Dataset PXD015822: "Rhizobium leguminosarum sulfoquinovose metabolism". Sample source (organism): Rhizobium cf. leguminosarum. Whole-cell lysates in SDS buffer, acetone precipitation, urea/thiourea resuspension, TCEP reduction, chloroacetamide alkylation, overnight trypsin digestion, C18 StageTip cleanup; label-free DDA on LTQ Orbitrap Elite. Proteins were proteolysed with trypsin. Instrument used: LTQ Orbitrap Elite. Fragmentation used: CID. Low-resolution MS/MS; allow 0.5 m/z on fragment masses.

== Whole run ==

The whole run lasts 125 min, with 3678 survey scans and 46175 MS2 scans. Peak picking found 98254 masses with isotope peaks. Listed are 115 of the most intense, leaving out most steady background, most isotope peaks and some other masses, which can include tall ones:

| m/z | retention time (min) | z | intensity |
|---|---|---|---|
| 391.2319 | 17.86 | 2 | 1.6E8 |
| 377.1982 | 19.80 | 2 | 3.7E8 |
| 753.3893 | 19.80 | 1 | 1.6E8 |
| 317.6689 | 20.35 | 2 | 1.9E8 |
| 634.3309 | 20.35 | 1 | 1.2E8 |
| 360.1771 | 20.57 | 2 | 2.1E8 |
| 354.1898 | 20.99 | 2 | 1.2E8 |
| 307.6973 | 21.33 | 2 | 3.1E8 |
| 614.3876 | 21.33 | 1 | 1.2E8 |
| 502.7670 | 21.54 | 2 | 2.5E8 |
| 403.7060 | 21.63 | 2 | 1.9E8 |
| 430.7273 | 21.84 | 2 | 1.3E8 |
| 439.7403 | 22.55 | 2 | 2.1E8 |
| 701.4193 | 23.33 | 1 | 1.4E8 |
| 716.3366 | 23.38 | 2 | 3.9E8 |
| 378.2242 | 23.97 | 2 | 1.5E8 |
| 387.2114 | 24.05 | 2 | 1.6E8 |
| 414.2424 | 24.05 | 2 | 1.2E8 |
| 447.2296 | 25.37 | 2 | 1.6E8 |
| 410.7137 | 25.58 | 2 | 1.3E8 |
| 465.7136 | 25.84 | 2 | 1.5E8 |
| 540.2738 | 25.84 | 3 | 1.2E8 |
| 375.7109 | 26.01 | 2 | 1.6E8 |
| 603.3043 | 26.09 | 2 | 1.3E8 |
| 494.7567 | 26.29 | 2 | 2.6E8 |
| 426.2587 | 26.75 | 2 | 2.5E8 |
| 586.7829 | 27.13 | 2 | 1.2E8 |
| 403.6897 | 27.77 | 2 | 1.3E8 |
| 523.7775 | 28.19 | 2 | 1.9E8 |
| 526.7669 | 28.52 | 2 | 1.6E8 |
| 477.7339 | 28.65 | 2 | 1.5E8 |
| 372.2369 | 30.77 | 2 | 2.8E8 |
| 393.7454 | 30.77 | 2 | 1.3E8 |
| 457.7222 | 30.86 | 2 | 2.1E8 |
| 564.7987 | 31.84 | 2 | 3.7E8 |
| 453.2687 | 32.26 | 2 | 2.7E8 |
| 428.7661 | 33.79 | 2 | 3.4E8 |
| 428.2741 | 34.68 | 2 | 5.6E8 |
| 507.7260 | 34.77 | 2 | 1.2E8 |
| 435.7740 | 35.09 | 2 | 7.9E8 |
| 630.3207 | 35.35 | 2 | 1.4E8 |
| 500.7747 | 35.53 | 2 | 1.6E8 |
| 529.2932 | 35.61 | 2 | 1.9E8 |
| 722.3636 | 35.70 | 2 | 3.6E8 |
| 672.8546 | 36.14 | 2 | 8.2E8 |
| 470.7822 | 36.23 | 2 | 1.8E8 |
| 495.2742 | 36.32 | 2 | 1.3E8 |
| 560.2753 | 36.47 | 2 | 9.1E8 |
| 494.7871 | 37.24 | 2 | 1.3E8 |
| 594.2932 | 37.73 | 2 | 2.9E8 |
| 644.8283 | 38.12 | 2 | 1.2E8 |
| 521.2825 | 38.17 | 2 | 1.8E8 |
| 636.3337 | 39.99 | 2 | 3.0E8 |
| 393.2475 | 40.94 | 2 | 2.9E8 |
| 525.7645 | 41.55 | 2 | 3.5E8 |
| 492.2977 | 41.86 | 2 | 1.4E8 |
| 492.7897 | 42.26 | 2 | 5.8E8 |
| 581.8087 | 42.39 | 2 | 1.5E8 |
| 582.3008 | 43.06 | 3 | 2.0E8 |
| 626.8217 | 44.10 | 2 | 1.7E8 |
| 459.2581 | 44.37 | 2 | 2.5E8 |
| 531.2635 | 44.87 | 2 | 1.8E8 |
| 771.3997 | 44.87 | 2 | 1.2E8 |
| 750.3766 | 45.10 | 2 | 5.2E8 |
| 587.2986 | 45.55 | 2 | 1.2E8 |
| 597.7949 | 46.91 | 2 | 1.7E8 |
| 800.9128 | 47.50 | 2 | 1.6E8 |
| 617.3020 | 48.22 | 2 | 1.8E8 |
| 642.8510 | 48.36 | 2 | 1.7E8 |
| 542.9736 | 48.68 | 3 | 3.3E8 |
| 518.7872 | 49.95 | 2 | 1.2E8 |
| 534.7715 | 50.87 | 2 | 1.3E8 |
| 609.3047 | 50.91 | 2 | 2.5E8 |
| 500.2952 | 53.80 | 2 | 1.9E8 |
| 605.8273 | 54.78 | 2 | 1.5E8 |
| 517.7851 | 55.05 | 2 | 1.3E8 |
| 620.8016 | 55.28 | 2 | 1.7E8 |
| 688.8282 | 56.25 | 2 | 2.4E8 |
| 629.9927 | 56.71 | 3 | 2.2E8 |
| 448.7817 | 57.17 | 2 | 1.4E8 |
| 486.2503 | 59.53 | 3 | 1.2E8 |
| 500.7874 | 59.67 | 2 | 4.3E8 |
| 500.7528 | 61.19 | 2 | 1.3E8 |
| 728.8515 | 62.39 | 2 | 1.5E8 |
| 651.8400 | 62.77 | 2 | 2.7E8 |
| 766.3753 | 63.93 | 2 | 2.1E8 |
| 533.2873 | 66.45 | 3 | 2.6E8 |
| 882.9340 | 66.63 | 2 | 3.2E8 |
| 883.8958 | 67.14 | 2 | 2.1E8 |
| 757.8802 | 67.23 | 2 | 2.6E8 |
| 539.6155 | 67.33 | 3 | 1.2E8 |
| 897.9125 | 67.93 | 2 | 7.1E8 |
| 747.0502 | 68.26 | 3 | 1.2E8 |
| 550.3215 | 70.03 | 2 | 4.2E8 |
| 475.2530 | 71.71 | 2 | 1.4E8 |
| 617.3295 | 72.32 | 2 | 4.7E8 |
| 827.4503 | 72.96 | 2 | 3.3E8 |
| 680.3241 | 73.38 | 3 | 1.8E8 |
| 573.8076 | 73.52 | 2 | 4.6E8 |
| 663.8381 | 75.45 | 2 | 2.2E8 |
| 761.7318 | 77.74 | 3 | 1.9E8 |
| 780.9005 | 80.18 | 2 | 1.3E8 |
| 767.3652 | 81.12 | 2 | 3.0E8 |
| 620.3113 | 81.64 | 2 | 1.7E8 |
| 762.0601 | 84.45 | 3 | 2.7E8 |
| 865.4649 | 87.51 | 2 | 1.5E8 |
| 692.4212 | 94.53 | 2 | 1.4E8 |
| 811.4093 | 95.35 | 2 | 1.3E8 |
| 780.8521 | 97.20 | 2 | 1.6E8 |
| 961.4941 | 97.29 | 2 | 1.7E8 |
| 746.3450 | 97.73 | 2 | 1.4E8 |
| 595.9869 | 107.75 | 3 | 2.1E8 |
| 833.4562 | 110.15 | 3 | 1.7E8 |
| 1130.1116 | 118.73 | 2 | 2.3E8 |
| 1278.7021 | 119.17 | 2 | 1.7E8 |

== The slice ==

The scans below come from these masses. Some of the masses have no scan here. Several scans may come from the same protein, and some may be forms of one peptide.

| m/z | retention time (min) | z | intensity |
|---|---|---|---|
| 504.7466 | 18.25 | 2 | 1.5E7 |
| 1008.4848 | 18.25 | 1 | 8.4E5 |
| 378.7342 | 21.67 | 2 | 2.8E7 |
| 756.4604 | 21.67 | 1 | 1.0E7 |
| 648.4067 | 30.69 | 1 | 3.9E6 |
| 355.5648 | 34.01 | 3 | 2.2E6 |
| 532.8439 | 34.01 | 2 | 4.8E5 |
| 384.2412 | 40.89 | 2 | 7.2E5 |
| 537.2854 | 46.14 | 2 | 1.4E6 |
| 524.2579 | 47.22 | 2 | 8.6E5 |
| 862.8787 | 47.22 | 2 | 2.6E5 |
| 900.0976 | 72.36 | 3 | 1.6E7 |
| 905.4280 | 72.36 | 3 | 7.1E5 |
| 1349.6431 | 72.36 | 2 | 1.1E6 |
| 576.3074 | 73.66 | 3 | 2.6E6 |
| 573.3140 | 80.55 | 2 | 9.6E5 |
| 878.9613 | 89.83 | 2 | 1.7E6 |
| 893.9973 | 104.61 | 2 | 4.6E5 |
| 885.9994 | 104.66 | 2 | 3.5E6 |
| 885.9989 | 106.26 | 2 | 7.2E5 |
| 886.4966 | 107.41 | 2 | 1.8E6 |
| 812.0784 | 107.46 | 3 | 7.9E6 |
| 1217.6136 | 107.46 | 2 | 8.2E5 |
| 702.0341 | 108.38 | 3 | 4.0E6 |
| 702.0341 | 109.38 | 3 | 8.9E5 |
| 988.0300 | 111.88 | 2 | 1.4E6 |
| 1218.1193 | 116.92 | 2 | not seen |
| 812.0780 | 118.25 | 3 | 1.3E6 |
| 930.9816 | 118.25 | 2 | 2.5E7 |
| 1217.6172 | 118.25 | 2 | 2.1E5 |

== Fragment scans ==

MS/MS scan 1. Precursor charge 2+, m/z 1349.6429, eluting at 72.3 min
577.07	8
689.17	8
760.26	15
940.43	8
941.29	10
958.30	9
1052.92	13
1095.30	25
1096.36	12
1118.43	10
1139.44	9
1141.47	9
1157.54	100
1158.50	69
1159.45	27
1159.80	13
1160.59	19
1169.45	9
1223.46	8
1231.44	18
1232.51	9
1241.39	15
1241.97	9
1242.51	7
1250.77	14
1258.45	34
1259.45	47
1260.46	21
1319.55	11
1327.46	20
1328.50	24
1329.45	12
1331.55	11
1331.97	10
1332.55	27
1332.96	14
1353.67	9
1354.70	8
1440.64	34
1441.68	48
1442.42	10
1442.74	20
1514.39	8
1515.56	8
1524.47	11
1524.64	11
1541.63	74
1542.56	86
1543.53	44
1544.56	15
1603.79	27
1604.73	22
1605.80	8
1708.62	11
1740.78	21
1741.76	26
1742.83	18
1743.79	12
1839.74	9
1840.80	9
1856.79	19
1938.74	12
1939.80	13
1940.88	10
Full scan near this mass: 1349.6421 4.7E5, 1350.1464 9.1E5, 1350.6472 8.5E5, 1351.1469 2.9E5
Plausible peptides:
#1 AQYTMTFDHYSPVPSNVATEIQAK (prob. 99%)
Identified fragments:
ion	m/z
b5-H2O	577.07
y6	689.17
y7	760.26
b8-H2O	940.43
b8-NH3	941.29
b8	958.30
y19²⁺	1052.92
b9	1095.30
b9 isotope	1096.36
y20²⁺	1118.43
y11	1157.54
y11 isotope	1158.50
b10-NH3	1241.39
b10	1258.45
b11-H2O	1327.46
b11-NH3	1328.50
b11-NH3 isotope	1329.45
y13	1353.67
y13 isotope	1354.70
y14	1440.64
b12	1442.42
b13-NH3	1524.64
b13	1541.63
b13 isotope	1542.56
y15	1603.79
y15 isotope	1604.73
b15-NH3	1708.62
y16	1740.78
y16 isotope	1741.76
b16	1839.74
b16 isotope	1840.80
b17	1938.74
b17 isotope	1939.80

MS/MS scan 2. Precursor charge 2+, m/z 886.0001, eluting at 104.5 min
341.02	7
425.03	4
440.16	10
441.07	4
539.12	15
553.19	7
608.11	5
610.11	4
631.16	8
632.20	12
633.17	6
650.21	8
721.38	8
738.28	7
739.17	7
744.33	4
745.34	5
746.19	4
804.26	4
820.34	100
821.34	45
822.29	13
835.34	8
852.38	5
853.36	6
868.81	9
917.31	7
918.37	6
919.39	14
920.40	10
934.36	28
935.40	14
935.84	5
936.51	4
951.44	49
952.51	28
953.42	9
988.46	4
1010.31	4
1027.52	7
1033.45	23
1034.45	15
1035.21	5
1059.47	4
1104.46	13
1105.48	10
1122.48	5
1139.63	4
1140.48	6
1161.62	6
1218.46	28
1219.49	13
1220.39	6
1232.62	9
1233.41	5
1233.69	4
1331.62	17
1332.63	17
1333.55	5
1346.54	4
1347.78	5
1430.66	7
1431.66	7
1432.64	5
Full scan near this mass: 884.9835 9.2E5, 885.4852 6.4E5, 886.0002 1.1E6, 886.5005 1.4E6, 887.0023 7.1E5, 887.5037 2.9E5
Plausible peptides:
#1 GIAVVINANVPLANMFK (prob. 99%)
Identified fragments:
ion	m/z
b4	341.02
y3	425.03
b5	440.16
y4	539.12
b6	553.19
y5	610.11
b7-NH3	650.21
b8-NH3	721.38
b8	738.28
y7	820.34
y7 isotope	821.34
b9-NH3	835.34
b9	852.38
y8	919.39
y8 isotope	920.40
b10-NH3	934.36
b10-NH3 isotope	935.40
b10	951.44
b10 isotope	952.51
y9	1033.45
y9 isotope	1034.45
y10	1104.46
y10 isotope	1105.48
b12	1161.62
y11	1218.46
y11 isotope	1219.49
b13	1232.62
y12	1331.62
y12 isotope	1332.63
b14	1346.54
y13	1430.66
y13 isotope	1431.66

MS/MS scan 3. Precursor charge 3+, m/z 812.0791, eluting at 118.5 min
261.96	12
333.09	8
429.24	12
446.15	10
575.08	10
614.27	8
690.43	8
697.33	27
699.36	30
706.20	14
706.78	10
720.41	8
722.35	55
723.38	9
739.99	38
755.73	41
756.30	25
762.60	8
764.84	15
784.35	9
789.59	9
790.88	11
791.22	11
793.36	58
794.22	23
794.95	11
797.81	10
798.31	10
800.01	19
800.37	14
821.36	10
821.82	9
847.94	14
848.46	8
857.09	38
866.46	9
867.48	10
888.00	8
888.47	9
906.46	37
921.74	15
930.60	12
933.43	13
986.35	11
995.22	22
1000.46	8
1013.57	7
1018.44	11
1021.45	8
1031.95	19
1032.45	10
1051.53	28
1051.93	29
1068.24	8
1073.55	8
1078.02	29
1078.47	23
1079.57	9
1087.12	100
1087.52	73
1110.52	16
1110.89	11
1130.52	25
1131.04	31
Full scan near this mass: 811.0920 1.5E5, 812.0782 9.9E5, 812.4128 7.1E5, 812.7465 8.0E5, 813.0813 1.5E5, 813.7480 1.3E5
Plausible peptides:
#1 ATLIDGAFHDVDSSVLAFEIASR (prob. 99%)
Identified fragments:
ion	m/z
y2	261.96
y3	333.09
y4-NH3	429.24
y4	446.15
a7	614.27
y13²⁺	697.33
y6	722.35
y6 isotope	723.38
b15²⁺	764.84
y7	793.36
y7 isotope	794.22
b16²⁺	821.36
b17-H2O²⁺	847.94
b17²⁺	857.09
y16-H2O²⁺	888.00
y8	906.46
b18²⁺	930.60
b19²⁺	995.22
a10	1013.57
y19²⁺	1018.44
b20²⁺	1051.93
b21-H2O²⁺	1078.02
b21²⁺	1087.12
b22²⁺	1131.04

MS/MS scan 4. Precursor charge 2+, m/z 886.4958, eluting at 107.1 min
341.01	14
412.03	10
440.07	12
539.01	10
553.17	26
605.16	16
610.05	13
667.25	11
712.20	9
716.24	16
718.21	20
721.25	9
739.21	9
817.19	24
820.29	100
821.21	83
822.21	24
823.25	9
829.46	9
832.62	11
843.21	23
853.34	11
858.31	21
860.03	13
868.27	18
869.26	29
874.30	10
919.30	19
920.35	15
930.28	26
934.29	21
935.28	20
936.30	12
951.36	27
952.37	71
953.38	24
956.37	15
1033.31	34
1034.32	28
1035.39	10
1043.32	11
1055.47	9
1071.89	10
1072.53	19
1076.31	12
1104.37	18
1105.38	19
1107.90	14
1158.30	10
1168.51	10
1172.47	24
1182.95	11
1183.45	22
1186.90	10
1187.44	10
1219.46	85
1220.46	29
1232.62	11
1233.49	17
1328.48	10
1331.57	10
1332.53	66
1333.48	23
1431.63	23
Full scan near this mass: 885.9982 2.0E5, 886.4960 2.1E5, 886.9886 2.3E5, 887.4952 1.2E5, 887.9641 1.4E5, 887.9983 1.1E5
Relative to scan 2, this peptide measures about 0.99 Da heavier. Recurring here: scan 2's b4, b5, b6, y4, y7, y8, y9 and y10.
Plausible peptides:
#1 GIAVVIN(deam)ANVPLANMFK (prob. 50%)
#2 GIAVVINAN(deam)VPLANMFK (prob. 35%)
Identified fragments under the best match:
ion	m/z
b4	341.01
b5	440.07
y4	539.01
b6	553.17
y5 or y11²⁺	610.05
y13²⁺	716.24
b8-H2O	721.25
b8	739.21
y7	820.29
b9	853.34
y8	919.30
b10-H2O	934.29
b10	952.37
b10 isotope	953.38
y9	1033.31
y9 isotope	1034.32
y10	1104.37
y11	1219.46
y11 isotope	1220.46
b13	1233.49
y12	1332.53
y12 isotope	1333.48
y13	1431.63

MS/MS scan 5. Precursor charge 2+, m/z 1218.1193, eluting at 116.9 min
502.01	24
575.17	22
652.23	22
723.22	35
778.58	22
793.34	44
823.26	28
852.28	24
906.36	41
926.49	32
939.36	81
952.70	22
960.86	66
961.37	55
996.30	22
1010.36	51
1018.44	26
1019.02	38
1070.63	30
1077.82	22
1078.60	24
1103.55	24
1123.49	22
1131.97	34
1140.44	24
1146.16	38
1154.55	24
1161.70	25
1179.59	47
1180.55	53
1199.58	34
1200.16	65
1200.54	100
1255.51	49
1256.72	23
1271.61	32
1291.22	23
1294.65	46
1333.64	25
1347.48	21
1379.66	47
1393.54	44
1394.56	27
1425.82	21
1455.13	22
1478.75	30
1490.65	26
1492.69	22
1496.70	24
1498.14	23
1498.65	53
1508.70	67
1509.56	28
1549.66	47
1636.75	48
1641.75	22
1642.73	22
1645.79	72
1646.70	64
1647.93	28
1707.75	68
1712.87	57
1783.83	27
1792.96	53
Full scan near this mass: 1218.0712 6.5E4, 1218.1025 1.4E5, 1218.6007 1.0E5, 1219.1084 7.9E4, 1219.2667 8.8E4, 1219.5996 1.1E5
Plausible peptides:
#1 ATLIDGAFHDVDSSVLAFEIASR selected as M+1 (prob. 99%)
Identified fragments:
ion	m/z
y5	575.17
y7	793.34
y15²⁺	823.26
y8	906.36
b9	926.49
y18²⁺	960.86
y19²⁺	1018.44
b11	1140.44
y11	1179.59
b12	1255.51
y12	1294.65
y13	1393.54
y13 isotope	1394.56
y14-H2O	1490.65
y14	1508.70
y14 isotope	1509.56
b16	1641.75
b16 isotope	1642.73
y15	1645.79
y15 isotope	1646.70
b17	1712.87
y16	1792.96

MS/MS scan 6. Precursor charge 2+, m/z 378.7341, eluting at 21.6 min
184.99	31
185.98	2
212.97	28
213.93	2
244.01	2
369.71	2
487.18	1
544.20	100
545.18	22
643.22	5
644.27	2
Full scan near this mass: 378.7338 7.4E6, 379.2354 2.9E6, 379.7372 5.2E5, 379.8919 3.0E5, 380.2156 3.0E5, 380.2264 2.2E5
Plausible peptides:
#1 IVGGSVPK (prob. 99%)
Identified fragments:
ion	m/z
a2	184.99
b2	212.97
y2	244.01
y5	487.18
y6	544.20
y6 isotope	545.18
y7	643.22
y7 isotope	644.27

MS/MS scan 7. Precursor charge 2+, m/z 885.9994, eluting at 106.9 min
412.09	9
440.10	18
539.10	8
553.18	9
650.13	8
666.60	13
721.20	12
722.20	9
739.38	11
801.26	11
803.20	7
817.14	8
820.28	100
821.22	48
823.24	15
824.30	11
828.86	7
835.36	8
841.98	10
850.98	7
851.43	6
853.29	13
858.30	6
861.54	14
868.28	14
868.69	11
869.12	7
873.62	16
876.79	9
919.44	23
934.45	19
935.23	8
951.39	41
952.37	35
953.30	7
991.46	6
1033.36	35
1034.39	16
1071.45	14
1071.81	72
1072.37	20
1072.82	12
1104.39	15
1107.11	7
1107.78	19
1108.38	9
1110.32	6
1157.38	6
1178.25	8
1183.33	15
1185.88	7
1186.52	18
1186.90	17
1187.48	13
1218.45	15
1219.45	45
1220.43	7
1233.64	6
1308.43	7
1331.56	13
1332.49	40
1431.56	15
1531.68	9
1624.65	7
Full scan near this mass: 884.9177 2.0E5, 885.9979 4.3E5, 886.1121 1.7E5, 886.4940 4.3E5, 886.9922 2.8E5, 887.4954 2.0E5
Same precursor as scan 2, but 2 min later. Shared peaks include scan 2's b10, y4, y7, y8, y9, y10, y11 and y12.
Plausible peptides:
#1 GIAVVINANVPLANMFK (prob. 99%)
Identified fragments:
ion	m/z
a5	412.09
b5	440.10
y4	539.10
b6	553.18
b7-NH3	650.13
b8-NH3	721.20
y15²⁺	801.26
y7-NH3	803.20
y7	820.28
y7 isotope	821.22
b9-NH3	835.36
parent-H2O²⁺	876.79
y8	919.44
b10-NH3	934.45
b10	951.39
y9	1033.36
y9 isotope	1034.39
y10	1104.39
y11	1218.45
y12	1331.56
b16	1624.65

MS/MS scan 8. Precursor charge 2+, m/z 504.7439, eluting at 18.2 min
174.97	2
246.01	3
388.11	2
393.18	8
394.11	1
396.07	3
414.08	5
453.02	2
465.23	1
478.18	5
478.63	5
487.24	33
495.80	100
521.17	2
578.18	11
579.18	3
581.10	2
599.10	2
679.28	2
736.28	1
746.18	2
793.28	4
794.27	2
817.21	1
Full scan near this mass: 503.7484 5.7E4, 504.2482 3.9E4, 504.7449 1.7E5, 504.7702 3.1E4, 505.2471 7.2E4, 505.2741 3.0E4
Plausible peptides:
#1 QSGGTGQFAR (prob. 99%)
Identified fragments:
ion	m/z
y1	174.97
y2	246.01
y3	393.18
y3 isotope	394.11
b5-NH3	414.08
parent-H2O²⁺	495.80
y4	521.17
y5	578.18
y5 isotope	579.18
b7-NH3	599.10
y6	679.28
b8-NH3	746.18
y8	793.28
y8 isotope	794.27
b9-NH3	817.21

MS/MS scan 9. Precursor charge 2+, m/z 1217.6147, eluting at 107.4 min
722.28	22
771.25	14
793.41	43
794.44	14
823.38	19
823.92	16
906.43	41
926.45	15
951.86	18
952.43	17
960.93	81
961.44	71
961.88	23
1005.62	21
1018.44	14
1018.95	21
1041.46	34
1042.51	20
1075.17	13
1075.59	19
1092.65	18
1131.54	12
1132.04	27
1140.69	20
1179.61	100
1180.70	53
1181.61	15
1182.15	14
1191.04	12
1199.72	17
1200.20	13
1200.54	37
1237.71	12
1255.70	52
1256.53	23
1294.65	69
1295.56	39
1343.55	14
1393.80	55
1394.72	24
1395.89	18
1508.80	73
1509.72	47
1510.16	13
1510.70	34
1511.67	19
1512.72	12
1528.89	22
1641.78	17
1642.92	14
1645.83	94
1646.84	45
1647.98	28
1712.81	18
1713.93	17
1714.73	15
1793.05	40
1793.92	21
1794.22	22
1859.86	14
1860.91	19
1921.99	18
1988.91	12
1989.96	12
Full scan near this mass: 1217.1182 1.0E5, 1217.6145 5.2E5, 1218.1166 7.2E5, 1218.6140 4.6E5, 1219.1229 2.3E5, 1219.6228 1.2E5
The same neutral mass as scan 3, at another charge, but 11 min earlier. The peaks in common include scan 3's y6, y7 and y8.
Plausible peptides:
#1 ATLIDGAFHDVDSSVLAFEIASR (prob. 99%)
Identified fragments:
ion	m/z
y6	722.28
y7	793.41
y7 isotope	794.44
y15²⁺	823.38
y8	906.43
b9	926.45
y18²⁺	960.93
y9	1005.62
y19²⁺	1018.95
b10	1041.46
b10 isotope	1042.51
y20²⁺	1075.17
y10	1092.65
y21²⁺	1132.04
b11	1140.69
y11	1179.61
y11 isotope	1180.70
y22²⁺	1182.15
b12	1255.70
b12 isotope	1256.53
y12	1294.65
y12 isotope	1295.56
y13	1393.80
y13 isotope	1394.72
y14	1508.80
y14 isotope	1509.72
b16	1641.78
b16 isotope	1642.92
y15	1645.83
y15 isotope	1646.84
b17	1712.81
b17 isotope	1713.93
y16	1793.05
y16 isotope	1793.92
b18	1859.86
b18 isotope	1860.91
b19	1988.91
b19 isotope	1989.96

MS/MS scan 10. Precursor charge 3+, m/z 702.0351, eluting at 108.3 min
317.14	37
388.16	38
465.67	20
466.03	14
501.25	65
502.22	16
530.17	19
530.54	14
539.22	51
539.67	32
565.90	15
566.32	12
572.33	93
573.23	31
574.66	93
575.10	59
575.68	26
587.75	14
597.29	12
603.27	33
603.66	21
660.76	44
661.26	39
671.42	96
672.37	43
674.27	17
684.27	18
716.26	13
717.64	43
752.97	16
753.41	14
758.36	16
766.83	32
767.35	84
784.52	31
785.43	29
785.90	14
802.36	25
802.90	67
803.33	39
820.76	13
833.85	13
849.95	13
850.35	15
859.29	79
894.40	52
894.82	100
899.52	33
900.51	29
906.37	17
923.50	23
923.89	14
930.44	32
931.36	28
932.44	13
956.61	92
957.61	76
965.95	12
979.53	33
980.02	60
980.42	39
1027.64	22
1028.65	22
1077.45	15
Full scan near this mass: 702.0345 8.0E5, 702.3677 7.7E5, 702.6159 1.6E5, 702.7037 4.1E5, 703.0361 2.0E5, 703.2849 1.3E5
Plausible peptides:
#1 SREDIEEAFAGDIVALAGLK (prob. 99%)
Identified fragments:
ion	m/z
y3	317.14
y4	388.16
b8²⁺	465.67
y5	501.25
y5 isotope	502.22
b9²⁺	539.22
b10-H2O²⁺	565.90
y6	572.33
y6 isotope	573.23
b10²⁺	574.66
y12²⁺	587.75
b11²⁺	603.27
b12²⁺	660.76
y7	671.42
y7 isotope	672.37
b13²⁺	717.64
b14²⁺	767.35
y8	784.52
b15²⁺	802.36
b16-H2O²⁺	849.95
b7	859.29
b17²⁺	894.82
y9	899.52
b8	930.44
y10	956.61
b19²⁺	979.53
y11	1027.64
b9	1077.45

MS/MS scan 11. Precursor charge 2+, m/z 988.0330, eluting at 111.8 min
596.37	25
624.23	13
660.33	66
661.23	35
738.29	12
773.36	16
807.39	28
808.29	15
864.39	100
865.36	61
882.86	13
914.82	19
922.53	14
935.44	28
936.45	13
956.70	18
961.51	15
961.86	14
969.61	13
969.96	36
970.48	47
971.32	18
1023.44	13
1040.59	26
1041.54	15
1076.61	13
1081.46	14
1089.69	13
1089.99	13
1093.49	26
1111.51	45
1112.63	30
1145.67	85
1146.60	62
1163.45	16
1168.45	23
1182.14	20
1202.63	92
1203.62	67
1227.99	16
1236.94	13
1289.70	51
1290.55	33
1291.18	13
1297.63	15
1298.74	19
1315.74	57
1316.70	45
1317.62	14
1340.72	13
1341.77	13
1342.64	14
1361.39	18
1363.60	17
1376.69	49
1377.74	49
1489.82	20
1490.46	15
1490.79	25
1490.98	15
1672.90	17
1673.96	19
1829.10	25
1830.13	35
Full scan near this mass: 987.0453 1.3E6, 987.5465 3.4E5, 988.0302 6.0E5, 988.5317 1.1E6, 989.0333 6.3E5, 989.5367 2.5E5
Plausible peptides:
#1 GIESVLSSGPLAGFPM(ox)LGVK (prob. 99%)
Identified fragments:
ion	m/z
y6	660.33
y6 isotope	661.23
b8	773.36
y7	807.39
y7 isotope	808.29
y8	864.39
y8 isotope	865.36
y9	935.44
y9 isotope	936.45
b11	1040.59
b11 isotope	1041.54
b12-H2O	1093.49
b12	1111.51
b12 isotope	1112.63
y11	1145.67
y11 isotope	1146.60
b13	1168.45
y12	1202.63
y12 isotope	1203.62
y13	1289.70
y13 isotope	1290.55
b14-H2O	1297.63
b14	1315.74
b14 isotope	1316.70
y14	1376.69
y14 isotope	1377.74
y15	1489.82
b17	1672.90
b17 isotope	1673.96

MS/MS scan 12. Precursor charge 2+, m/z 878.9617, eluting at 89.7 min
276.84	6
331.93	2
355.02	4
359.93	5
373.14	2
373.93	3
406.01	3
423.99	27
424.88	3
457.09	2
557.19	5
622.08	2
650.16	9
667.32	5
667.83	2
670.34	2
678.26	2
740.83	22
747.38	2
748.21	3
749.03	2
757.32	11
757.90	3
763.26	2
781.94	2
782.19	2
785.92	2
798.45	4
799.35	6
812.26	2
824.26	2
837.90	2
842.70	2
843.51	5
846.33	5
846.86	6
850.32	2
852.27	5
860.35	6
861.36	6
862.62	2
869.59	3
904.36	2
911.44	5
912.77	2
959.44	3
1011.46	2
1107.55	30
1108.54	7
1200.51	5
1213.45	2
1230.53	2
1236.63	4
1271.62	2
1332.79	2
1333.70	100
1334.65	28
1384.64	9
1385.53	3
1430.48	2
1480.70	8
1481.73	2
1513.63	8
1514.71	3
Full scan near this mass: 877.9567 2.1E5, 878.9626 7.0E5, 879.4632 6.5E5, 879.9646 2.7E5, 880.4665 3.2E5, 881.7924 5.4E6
Plausible peptides:
#1 M(ox)EFPEPVIQIAIEPK (prob. 99%)
Identified fragments:
ion	m/z
b2	276.84
y3-H2O	355.02
y3	373.14
b3-H2O	406.01
b3	423.99
b3 isotope	424.88
y5	557.19
a5	622.08
b5	650.16
y12²⁺	667.32
y6	670.34
y13²⁺	740.83
y7	798.45
b7	846.33
y8	911.44
b8	959.44
y10	1107.55
y10 isotope	1108.54
b10	1200.51
y11	1236.63
b11	1271.62
y12	1333.70
y12 isotope	1334.65
b12	1384.64
b12 isotope	1385.53
y13	1480.70
y13 isotope	1481.73
b13	1513.63
b13 isotope	1514.71

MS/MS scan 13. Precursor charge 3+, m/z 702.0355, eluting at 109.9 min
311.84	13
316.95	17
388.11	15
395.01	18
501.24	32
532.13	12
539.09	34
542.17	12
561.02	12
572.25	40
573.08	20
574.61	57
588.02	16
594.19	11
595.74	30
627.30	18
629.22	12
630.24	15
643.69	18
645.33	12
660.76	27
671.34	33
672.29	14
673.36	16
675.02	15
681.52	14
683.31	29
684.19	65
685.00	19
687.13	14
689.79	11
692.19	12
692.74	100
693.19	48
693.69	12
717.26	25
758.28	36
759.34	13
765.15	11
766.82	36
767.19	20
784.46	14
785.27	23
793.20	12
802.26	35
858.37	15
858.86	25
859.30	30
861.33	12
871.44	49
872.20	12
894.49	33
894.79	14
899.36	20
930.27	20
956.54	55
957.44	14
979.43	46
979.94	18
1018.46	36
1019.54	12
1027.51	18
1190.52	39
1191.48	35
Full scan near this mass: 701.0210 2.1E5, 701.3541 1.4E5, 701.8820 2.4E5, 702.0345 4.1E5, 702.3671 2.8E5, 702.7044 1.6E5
The same precursor as scan 10, but 2 min later. Shared peaks include that scan's y5, y6, y7, y8, y9, y10, y11 and y12²⁺.
Plausible peptides:
#1 SREDIEEAFAGDIVALAGLK (prob. 99%)
Identified fragments:
ion	m/z
y4	388.11
y5	501.24
b9²⁺	539.09
y6	572.25
y6 isotope	573.08
b10²⁺	574.61
y12²⁺	588.02
b11-H2O²⁺	594.19
b12²⁺	660.76
y7	671.34
y7 isotope	672.29
b13²⁺	717.26
b14²⁺	766.82
y8	784.46
b15²⁺	802.26
b16²⁺	858.86
b7	859.30
b17²⁺	894.49
y9	899.36
b8	930.27
y10	956.54
y10 isotope	957.44
b19²⁺	979.43
y11	1027.51

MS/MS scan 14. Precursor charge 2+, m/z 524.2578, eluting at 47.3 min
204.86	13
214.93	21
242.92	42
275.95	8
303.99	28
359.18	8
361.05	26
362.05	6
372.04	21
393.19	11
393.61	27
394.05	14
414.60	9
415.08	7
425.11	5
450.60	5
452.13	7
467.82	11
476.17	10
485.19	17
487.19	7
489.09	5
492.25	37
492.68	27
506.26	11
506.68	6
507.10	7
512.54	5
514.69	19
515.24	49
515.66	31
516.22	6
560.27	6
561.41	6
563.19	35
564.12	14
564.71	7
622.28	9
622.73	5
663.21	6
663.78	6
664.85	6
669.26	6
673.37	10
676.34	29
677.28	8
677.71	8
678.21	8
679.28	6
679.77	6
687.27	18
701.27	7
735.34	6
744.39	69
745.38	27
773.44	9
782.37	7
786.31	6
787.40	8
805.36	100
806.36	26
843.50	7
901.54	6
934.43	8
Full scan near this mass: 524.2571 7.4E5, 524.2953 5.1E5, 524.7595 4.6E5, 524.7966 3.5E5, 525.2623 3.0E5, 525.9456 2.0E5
Plausible peptides:
#1 IEELSDWR (prob. 95%)
Identified fragments:
ion	m/z
a2	214.93
b2	242.92
y2	361.05
y2 isotope	362.05
b3	372.04
y7²⁺	467.82
y3	476.17
b4	485.19
parent-H2O²⁺	515.24
y4	563.19
y4 isotope	564.12
b6-H2O	669.26
y5	676.34
y5 isotope	677.28
b6	687.27
y6-H2O	787.40
y6	805.36
y6 isotope	806.36
y7	934.43

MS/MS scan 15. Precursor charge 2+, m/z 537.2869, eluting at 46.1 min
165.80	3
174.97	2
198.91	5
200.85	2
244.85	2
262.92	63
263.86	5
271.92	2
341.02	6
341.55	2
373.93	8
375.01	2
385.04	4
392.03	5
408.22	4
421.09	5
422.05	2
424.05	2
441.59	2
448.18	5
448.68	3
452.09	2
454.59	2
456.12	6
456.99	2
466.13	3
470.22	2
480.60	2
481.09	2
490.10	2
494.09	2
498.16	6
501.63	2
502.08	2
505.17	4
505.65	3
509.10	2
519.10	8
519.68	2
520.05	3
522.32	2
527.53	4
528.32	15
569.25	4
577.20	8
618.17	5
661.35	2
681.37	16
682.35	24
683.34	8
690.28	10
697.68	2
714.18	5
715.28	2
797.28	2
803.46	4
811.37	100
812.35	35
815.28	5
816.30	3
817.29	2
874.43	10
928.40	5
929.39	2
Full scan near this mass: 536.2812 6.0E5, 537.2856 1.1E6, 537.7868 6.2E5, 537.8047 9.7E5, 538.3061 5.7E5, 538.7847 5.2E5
Plausible peptides:
#1 KAGAQLLEPM(ox) (prob. 98%)
Identified fragments:
ion	m/z
y2	262.92
y3	392.03
b5	456.12
b5 isotope	456.99
y4	505.17
parent-H2O²⁺	528.32
b6	569.25
y5	618.17
b7	682.35
b7 isotope	683.34
b8	811.37
b8 isotope	812.35
y8	874.43
y9-NH3	928.40
y9-NH3 isotope	929.39

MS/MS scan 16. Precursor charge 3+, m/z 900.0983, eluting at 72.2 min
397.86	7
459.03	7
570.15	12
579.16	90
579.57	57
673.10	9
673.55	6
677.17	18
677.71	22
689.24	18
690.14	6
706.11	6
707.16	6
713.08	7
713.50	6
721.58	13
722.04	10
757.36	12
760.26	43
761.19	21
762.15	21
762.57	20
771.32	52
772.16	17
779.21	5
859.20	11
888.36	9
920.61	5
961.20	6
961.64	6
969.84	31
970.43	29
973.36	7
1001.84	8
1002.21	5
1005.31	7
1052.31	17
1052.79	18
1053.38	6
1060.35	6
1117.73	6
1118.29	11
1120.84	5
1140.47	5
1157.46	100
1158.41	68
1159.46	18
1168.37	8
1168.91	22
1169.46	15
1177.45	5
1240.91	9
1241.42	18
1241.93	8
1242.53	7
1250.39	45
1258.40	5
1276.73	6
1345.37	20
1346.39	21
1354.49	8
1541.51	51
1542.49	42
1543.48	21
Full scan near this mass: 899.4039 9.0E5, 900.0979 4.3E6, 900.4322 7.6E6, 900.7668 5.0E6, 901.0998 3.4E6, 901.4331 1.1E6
The same neutral mass as scan 1, at another charge and at about the same time. Recurring here: that scan's b10, b13, y6, y7, y11, y19²⁺ and y20²⁺.
Plausible peptides:
#1 AQYTMTFDHYSPVPSNVATEIQAK (prob. 99%)
Identified fragments:
ion	m/z
y4	459.03
y5-H2O	570.15
y11²⁺	579.16
b11²⁺	673.10
y13²⁺	677.71
y6	689.24
y6 isotope	690.14
b12²⁺	721.58
y7	760.26
y7 isotope	761.19
b13²⁺	771.32
b17²⁺	969.84
y9	973.36
y18²⁺	1001.84
b18²⁺	1005.31
y19²⁺	1052.79
y10	1060.35
y20²⁺	1118.29
b20²⁺	1120.84
y11-NH3	1140.47
y11	1157.46
y11 isotope	1158.41
y21²⁺	1168.91
b21²⁺	1177.45
b22²⁺	1240.91
y22²⁺	1250.39
b10	1258.40
b23²⁺	1276.73
b11	1345.37
b11 isotope	1346.39
b13	1541.51
b13 isotope	1542.49

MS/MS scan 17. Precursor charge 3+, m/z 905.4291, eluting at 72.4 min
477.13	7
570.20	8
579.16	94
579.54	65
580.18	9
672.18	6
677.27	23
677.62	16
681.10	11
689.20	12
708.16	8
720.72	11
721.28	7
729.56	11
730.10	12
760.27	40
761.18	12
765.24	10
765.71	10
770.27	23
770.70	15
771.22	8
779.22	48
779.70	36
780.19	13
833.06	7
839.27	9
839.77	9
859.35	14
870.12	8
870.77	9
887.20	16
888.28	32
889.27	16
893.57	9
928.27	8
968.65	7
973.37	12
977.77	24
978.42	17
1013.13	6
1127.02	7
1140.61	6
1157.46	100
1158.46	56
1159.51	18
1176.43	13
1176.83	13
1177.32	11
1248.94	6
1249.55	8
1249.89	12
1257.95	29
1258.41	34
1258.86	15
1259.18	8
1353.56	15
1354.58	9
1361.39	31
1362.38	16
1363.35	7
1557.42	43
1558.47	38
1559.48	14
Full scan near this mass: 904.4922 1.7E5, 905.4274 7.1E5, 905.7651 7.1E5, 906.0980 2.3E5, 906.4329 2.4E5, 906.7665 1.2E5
Compared with scan 16, the neutral mass is about 15.99 Da heavier. The peaks in common include that scan's y6, y7, y9, y11, y11²⁺ and y13²⁺. Moved by the same mass, divided by the ion's charge: that scan's b11 to 1361.39, b11²⁺ to 681.10, b13 to 1557.42, b13²⁺ to 779.22, b17²⁺ to 977.77.
Plausible peptides:
#1 AQYTM(ox)TFDHYSPVPSNVATEIQAK (prob. 99%)
Identified fragments:
ion	m/z
y5-H2O	570.20
y11²⁺	579.16
y6-NH3	672.18
y13²⁺	677.27
b11²⁺	681.10
y6	689.20
y14²⁺ or b12-H2O²⁺	720.72
b12²⁺	730.10
y7	760.27
y7 isotope	761.18
b13-H2O²⁺	770.27
b13²⁺	779.22
y22³⁺	839.27
y8	859.35
y16²⁺	870.77
y9	973.37
b17²⁺	977.77
b18²⁺	1013.13
y11	1157.46
y11 isotope	1158.46
y22²⁺	1258.41
y13	1353.56
y13 isotope	1354.58
b11	1361.39
b11 isotope	1362.38
b13	1557.42
b13 isotope	1558.47

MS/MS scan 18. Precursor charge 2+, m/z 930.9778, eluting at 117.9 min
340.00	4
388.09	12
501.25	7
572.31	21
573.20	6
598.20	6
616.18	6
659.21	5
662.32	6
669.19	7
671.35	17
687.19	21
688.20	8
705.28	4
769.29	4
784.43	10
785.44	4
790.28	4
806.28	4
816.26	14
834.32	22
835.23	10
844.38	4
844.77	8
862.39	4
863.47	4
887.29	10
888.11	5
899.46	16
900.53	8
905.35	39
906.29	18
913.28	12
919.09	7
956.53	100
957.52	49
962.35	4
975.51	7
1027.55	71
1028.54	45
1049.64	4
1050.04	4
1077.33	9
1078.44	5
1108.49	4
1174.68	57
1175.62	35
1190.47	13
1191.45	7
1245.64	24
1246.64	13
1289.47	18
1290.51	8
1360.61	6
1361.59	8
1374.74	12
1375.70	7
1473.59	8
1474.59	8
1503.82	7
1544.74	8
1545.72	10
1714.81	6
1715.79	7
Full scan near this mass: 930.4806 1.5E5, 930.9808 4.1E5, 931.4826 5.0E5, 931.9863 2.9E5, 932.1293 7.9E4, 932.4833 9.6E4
Against scan 10, this peptide measures about 243.14 Da lighter. Shared peaks include scan 10's y4, y5, y6, y7, y8, y9, y10 and y11. Shifted by that mass: that scan's b7 to 616.18 (b5 here), b8 to 687.19 (b6 here), b9 to 834.32 (b7 here).
Plausible peptides:
#1 EDIEEAFAGDIVALAGLK (prob. 99%)
Identified fragments:
ion	m/z
b3-H2O	340.00
y4	388.09
y5	501.25
y6	572.31
y6 isotope	573.20
b5-H2O	598.20
b5	616.18
a6	659.21
b6-H2O	669.19
y7	671.35
b6	687.19
b6 isotope	688.20
y8	784.43
y8 isotope	785.44
a7	806.28
b7-H2O	816.26
b7	834.32
b7 isotope	835.23
b8-H2O	887.29
b8-H2O isotope	888.11
y9	899.46
y9 isotope	900.53
b8	905.35
b8 isotope	906.29
y10	956.53
y10 isotope	957.52
b9	962.35
y11	1027.55
y11 isotope	1028.54
b10	1077.33
b10 isotope	1078.44
y12	1174.68
y12 isotope	1175.62
b11	1190.47
b11 isotope	1191.45
y13	1245.64
y13 isotope	1246.64
b12	1289.47
b12 isotope	1290.51
b13	1360.61
y14	1374.74
y14 isotope	1375.70
b14	1473.59
b14 isotope	1474.59
y15	1503.82
b15	1544.74

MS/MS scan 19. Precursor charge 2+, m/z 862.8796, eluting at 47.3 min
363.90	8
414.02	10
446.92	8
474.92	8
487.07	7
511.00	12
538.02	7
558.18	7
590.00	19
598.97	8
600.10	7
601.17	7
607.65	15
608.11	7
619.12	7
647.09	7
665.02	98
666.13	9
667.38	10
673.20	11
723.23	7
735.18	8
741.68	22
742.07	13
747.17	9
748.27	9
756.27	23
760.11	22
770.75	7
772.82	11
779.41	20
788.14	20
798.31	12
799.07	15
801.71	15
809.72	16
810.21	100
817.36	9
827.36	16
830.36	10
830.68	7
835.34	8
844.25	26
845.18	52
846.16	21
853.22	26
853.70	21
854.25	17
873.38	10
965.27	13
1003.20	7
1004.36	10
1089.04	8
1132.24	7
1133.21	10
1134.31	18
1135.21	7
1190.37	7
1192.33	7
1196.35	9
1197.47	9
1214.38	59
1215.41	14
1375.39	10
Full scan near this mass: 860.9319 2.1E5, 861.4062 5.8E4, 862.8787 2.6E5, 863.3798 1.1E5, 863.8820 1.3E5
Plausible peptides: unassigned

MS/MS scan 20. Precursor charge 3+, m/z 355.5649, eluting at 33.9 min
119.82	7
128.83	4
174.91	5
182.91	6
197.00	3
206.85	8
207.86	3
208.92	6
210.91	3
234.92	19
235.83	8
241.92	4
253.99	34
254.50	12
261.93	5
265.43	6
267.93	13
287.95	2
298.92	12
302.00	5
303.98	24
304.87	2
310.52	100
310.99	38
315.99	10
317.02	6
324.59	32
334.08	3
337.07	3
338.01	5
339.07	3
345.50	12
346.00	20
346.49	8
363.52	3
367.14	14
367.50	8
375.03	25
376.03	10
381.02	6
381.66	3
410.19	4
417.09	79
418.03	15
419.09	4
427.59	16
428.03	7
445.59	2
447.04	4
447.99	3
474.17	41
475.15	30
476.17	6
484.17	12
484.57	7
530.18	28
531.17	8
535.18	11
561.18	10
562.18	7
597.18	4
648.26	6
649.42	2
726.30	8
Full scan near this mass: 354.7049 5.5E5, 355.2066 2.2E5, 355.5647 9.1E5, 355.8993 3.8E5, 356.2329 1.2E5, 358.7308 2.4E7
Plausible peptides:
#1 PLKPVILER (prob. 99%)
Identified fragments:
ion	m/z
y1	174.91
b2	210.91
b5²⁺	267.93
y2	303.98
a3	310.99
b6²⁺	324.59
y3	417.09
y3 isotope	418.03
y7²⁺	427.59
y8²⁺	484.17
y4	530.18
y4 isotope	531.17
b5	535.18
b6	648.26
b6 isotope	649.42
y6	726.30

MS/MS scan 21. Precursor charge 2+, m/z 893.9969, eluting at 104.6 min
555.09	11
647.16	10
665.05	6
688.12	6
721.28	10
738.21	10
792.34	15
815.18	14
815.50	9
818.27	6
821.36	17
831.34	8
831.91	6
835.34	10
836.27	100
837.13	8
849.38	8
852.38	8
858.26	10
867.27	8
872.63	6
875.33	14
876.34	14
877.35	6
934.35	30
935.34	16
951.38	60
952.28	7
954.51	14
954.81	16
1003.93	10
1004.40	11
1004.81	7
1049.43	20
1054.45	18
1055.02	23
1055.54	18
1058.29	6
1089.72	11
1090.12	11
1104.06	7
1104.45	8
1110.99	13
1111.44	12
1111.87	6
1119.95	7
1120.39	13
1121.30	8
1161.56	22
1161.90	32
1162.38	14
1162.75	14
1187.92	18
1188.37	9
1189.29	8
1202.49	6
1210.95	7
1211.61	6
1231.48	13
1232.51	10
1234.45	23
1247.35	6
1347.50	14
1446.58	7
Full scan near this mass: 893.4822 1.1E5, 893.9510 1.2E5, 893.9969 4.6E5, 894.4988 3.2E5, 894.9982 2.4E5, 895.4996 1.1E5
Against scan 2, this peptide measures about 15.99 Da heavier. Recurring here: scan 2's b8, b9, b10 and b12. Shifted by that mass: that scan's y4 to 555.09, y7 to 836.27, y8 to 935.34, y9 to 1049.43, y10 to 1120.39.
Plausible peptides:
#1 GIAVVINANVPLANM(ox)FK (prob. 99%)
Identified fragments:
ion	m/z
y4	555.09
b8-NH3 or y6-H2O	721.28
b8	738.21
y7-H2O	818.27
b9-NH3	835.34
y7	836.27
y7 isotope	837.13
b9	852.38
b10-NH3	934.35
y8	935.34
b10	951.38
b10 isotope	952.28
y9	1049.43
y10	1120.39
y10 isotope	1121.30
b12	1161.56
y11	1234.45
y12	1347.50
y13	1446.58

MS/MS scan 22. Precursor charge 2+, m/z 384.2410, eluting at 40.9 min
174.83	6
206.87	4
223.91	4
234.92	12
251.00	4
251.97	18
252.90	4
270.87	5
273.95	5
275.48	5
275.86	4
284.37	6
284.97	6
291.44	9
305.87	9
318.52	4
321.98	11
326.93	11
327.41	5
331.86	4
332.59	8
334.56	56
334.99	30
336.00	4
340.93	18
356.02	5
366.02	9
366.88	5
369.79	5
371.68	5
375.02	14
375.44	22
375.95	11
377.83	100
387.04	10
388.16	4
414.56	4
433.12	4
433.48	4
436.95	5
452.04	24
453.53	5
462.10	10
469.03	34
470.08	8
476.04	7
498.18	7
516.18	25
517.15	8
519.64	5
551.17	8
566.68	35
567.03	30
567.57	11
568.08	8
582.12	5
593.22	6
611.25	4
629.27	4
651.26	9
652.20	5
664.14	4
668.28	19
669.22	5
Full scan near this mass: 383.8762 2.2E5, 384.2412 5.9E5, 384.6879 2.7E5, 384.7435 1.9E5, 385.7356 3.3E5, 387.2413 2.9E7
Plausible peptides: no confident match

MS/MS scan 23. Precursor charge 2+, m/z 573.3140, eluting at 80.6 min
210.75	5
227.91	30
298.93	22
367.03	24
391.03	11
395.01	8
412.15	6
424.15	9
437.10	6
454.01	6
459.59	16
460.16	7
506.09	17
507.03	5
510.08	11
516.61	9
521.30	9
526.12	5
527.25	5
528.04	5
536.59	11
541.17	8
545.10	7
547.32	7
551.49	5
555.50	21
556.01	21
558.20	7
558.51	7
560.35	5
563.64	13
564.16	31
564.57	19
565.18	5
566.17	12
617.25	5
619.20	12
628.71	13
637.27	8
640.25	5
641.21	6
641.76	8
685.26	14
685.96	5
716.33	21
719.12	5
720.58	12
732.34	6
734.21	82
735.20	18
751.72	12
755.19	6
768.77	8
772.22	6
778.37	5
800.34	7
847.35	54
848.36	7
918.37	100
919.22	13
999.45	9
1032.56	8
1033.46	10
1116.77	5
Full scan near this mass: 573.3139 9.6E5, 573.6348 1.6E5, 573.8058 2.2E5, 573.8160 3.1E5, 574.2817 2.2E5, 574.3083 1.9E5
Plausible peptides:
#1 LNALDLDMLK (prob. 99%)
Identified fragments:
ion	m/z
b2	227.91
b3	298.93
y3	391.03
b4-NH3	395.01
b4	412.15
y7²⁺	424.15
y8²⁺	459.59
y4	506.09
y4 isotope	507.03
b5-NH3	510.08
y9²⁺	516.61
b5	527.25
parent-H2O²⁺	564.16
y5	619.20
b6	640.25
y6	734.21
y6 isotope	735.20
b7	755.19
y7	847.35
y7 isotope	848.36
y8	918.37
y8 isotope	919.22
b9	999.45

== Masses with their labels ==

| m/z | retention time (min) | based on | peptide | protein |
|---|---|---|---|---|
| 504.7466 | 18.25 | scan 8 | QSGGTGQFAR | fusA |
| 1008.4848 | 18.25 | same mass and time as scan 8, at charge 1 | QSGGTGQFAR | fusA |
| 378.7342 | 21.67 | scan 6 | IVGGSVPK | fusA |
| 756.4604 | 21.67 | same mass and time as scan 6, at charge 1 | IVGGSVPK | fusA |
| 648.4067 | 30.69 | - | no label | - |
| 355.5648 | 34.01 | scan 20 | PLKPVILER | fusA |
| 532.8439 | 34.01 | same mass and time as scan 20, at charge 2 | PLKPVILER | fusA |
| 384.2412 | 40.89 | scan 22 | no label | - |
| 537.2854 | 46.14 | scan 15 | KAGAQLLEPM(ox) | fusA |
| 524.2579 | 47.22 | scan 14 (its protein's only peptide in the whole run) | IEELSDWR | YdhG-like domain-containing protein (A0A154IIB5) (rests on one peptide) |
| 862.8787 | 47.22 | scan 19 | no label | - |
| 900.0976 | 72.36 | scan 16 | AQYTMTFDHYSPVPSNVATEIQAK | fusA |
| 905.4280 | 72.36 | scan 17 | AQYTM(ox)TFDHYSPVPSNVATEIQAK | fusA |
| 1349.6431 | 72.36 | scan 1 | AQYTMTFDHYSPVPSNVATEIQAK | fusA |
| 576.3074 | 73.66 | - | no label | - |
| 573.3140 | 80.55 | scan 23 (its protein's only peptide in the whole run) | LNALDLDMLK | Enoyl-CoA hydratase (A0A179BYN6) (rests on one peptide) |
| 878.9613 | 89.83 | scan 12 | M(ox)EFPEPVIQIAIEPK | fusA |
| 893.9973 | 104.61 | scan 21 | GIAVVINANVPLANM(ox)FK | fusA |
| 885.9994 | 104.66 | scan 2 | GIAVVINANVPLANMFK | fusA |
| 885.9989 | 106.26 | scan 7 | GIAVVINANVPLANMFK | fusA |
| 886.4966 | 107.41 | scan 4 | GIAVVIN(deam)ANVPLANMFK (site uncertain) | fusA |
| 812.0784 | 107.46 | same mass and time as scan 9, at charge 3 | ATLIDGAFHDVDSSVLAFEIASR | fusA |
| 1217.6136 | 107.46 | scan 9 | ATLIDGAFHDVDSSVLAFEIASR | fusA |
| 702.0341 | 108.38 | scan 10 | SREDIEEAFAGDIVALAGLK | fusA |
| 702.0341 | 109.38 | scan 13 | SREDIEEAFAGDIVALAGLK | fusA |
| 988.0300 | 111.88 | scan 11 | GIESVLSSGPLAGFPM(ox)LGVK | fusA |
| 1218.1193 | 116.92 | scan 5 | ATLIDGAFHDVDSSVLAFEIASR selected as M+1 | fusA |
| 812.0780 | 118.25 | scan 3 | ATLIDGAFHDVDSSVLAFEIASR | fusA |
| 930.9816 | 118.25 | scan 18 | EDIEEAFAGDIVALAGLK | fusA |
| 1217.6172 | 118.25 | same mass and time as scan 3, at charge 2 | ATLIDGAFHDVDSSVLAFEIASR | fusA |

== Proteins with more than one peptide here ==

- Scans 1, 2, 3, 4, 5, 6, 7, 8, 9, 10, 11, 12, 13, 15, 16, 17, 18, 20 and 21: 11 peptides of Elongation factor G (fusA, B5ZYT2, Rhizobium leguminosarum). These scans cover residues 367-386, 397-420, 504-513, 533-540, 549-591, 600-609, 642-658 and 671-694 of its 699 residues.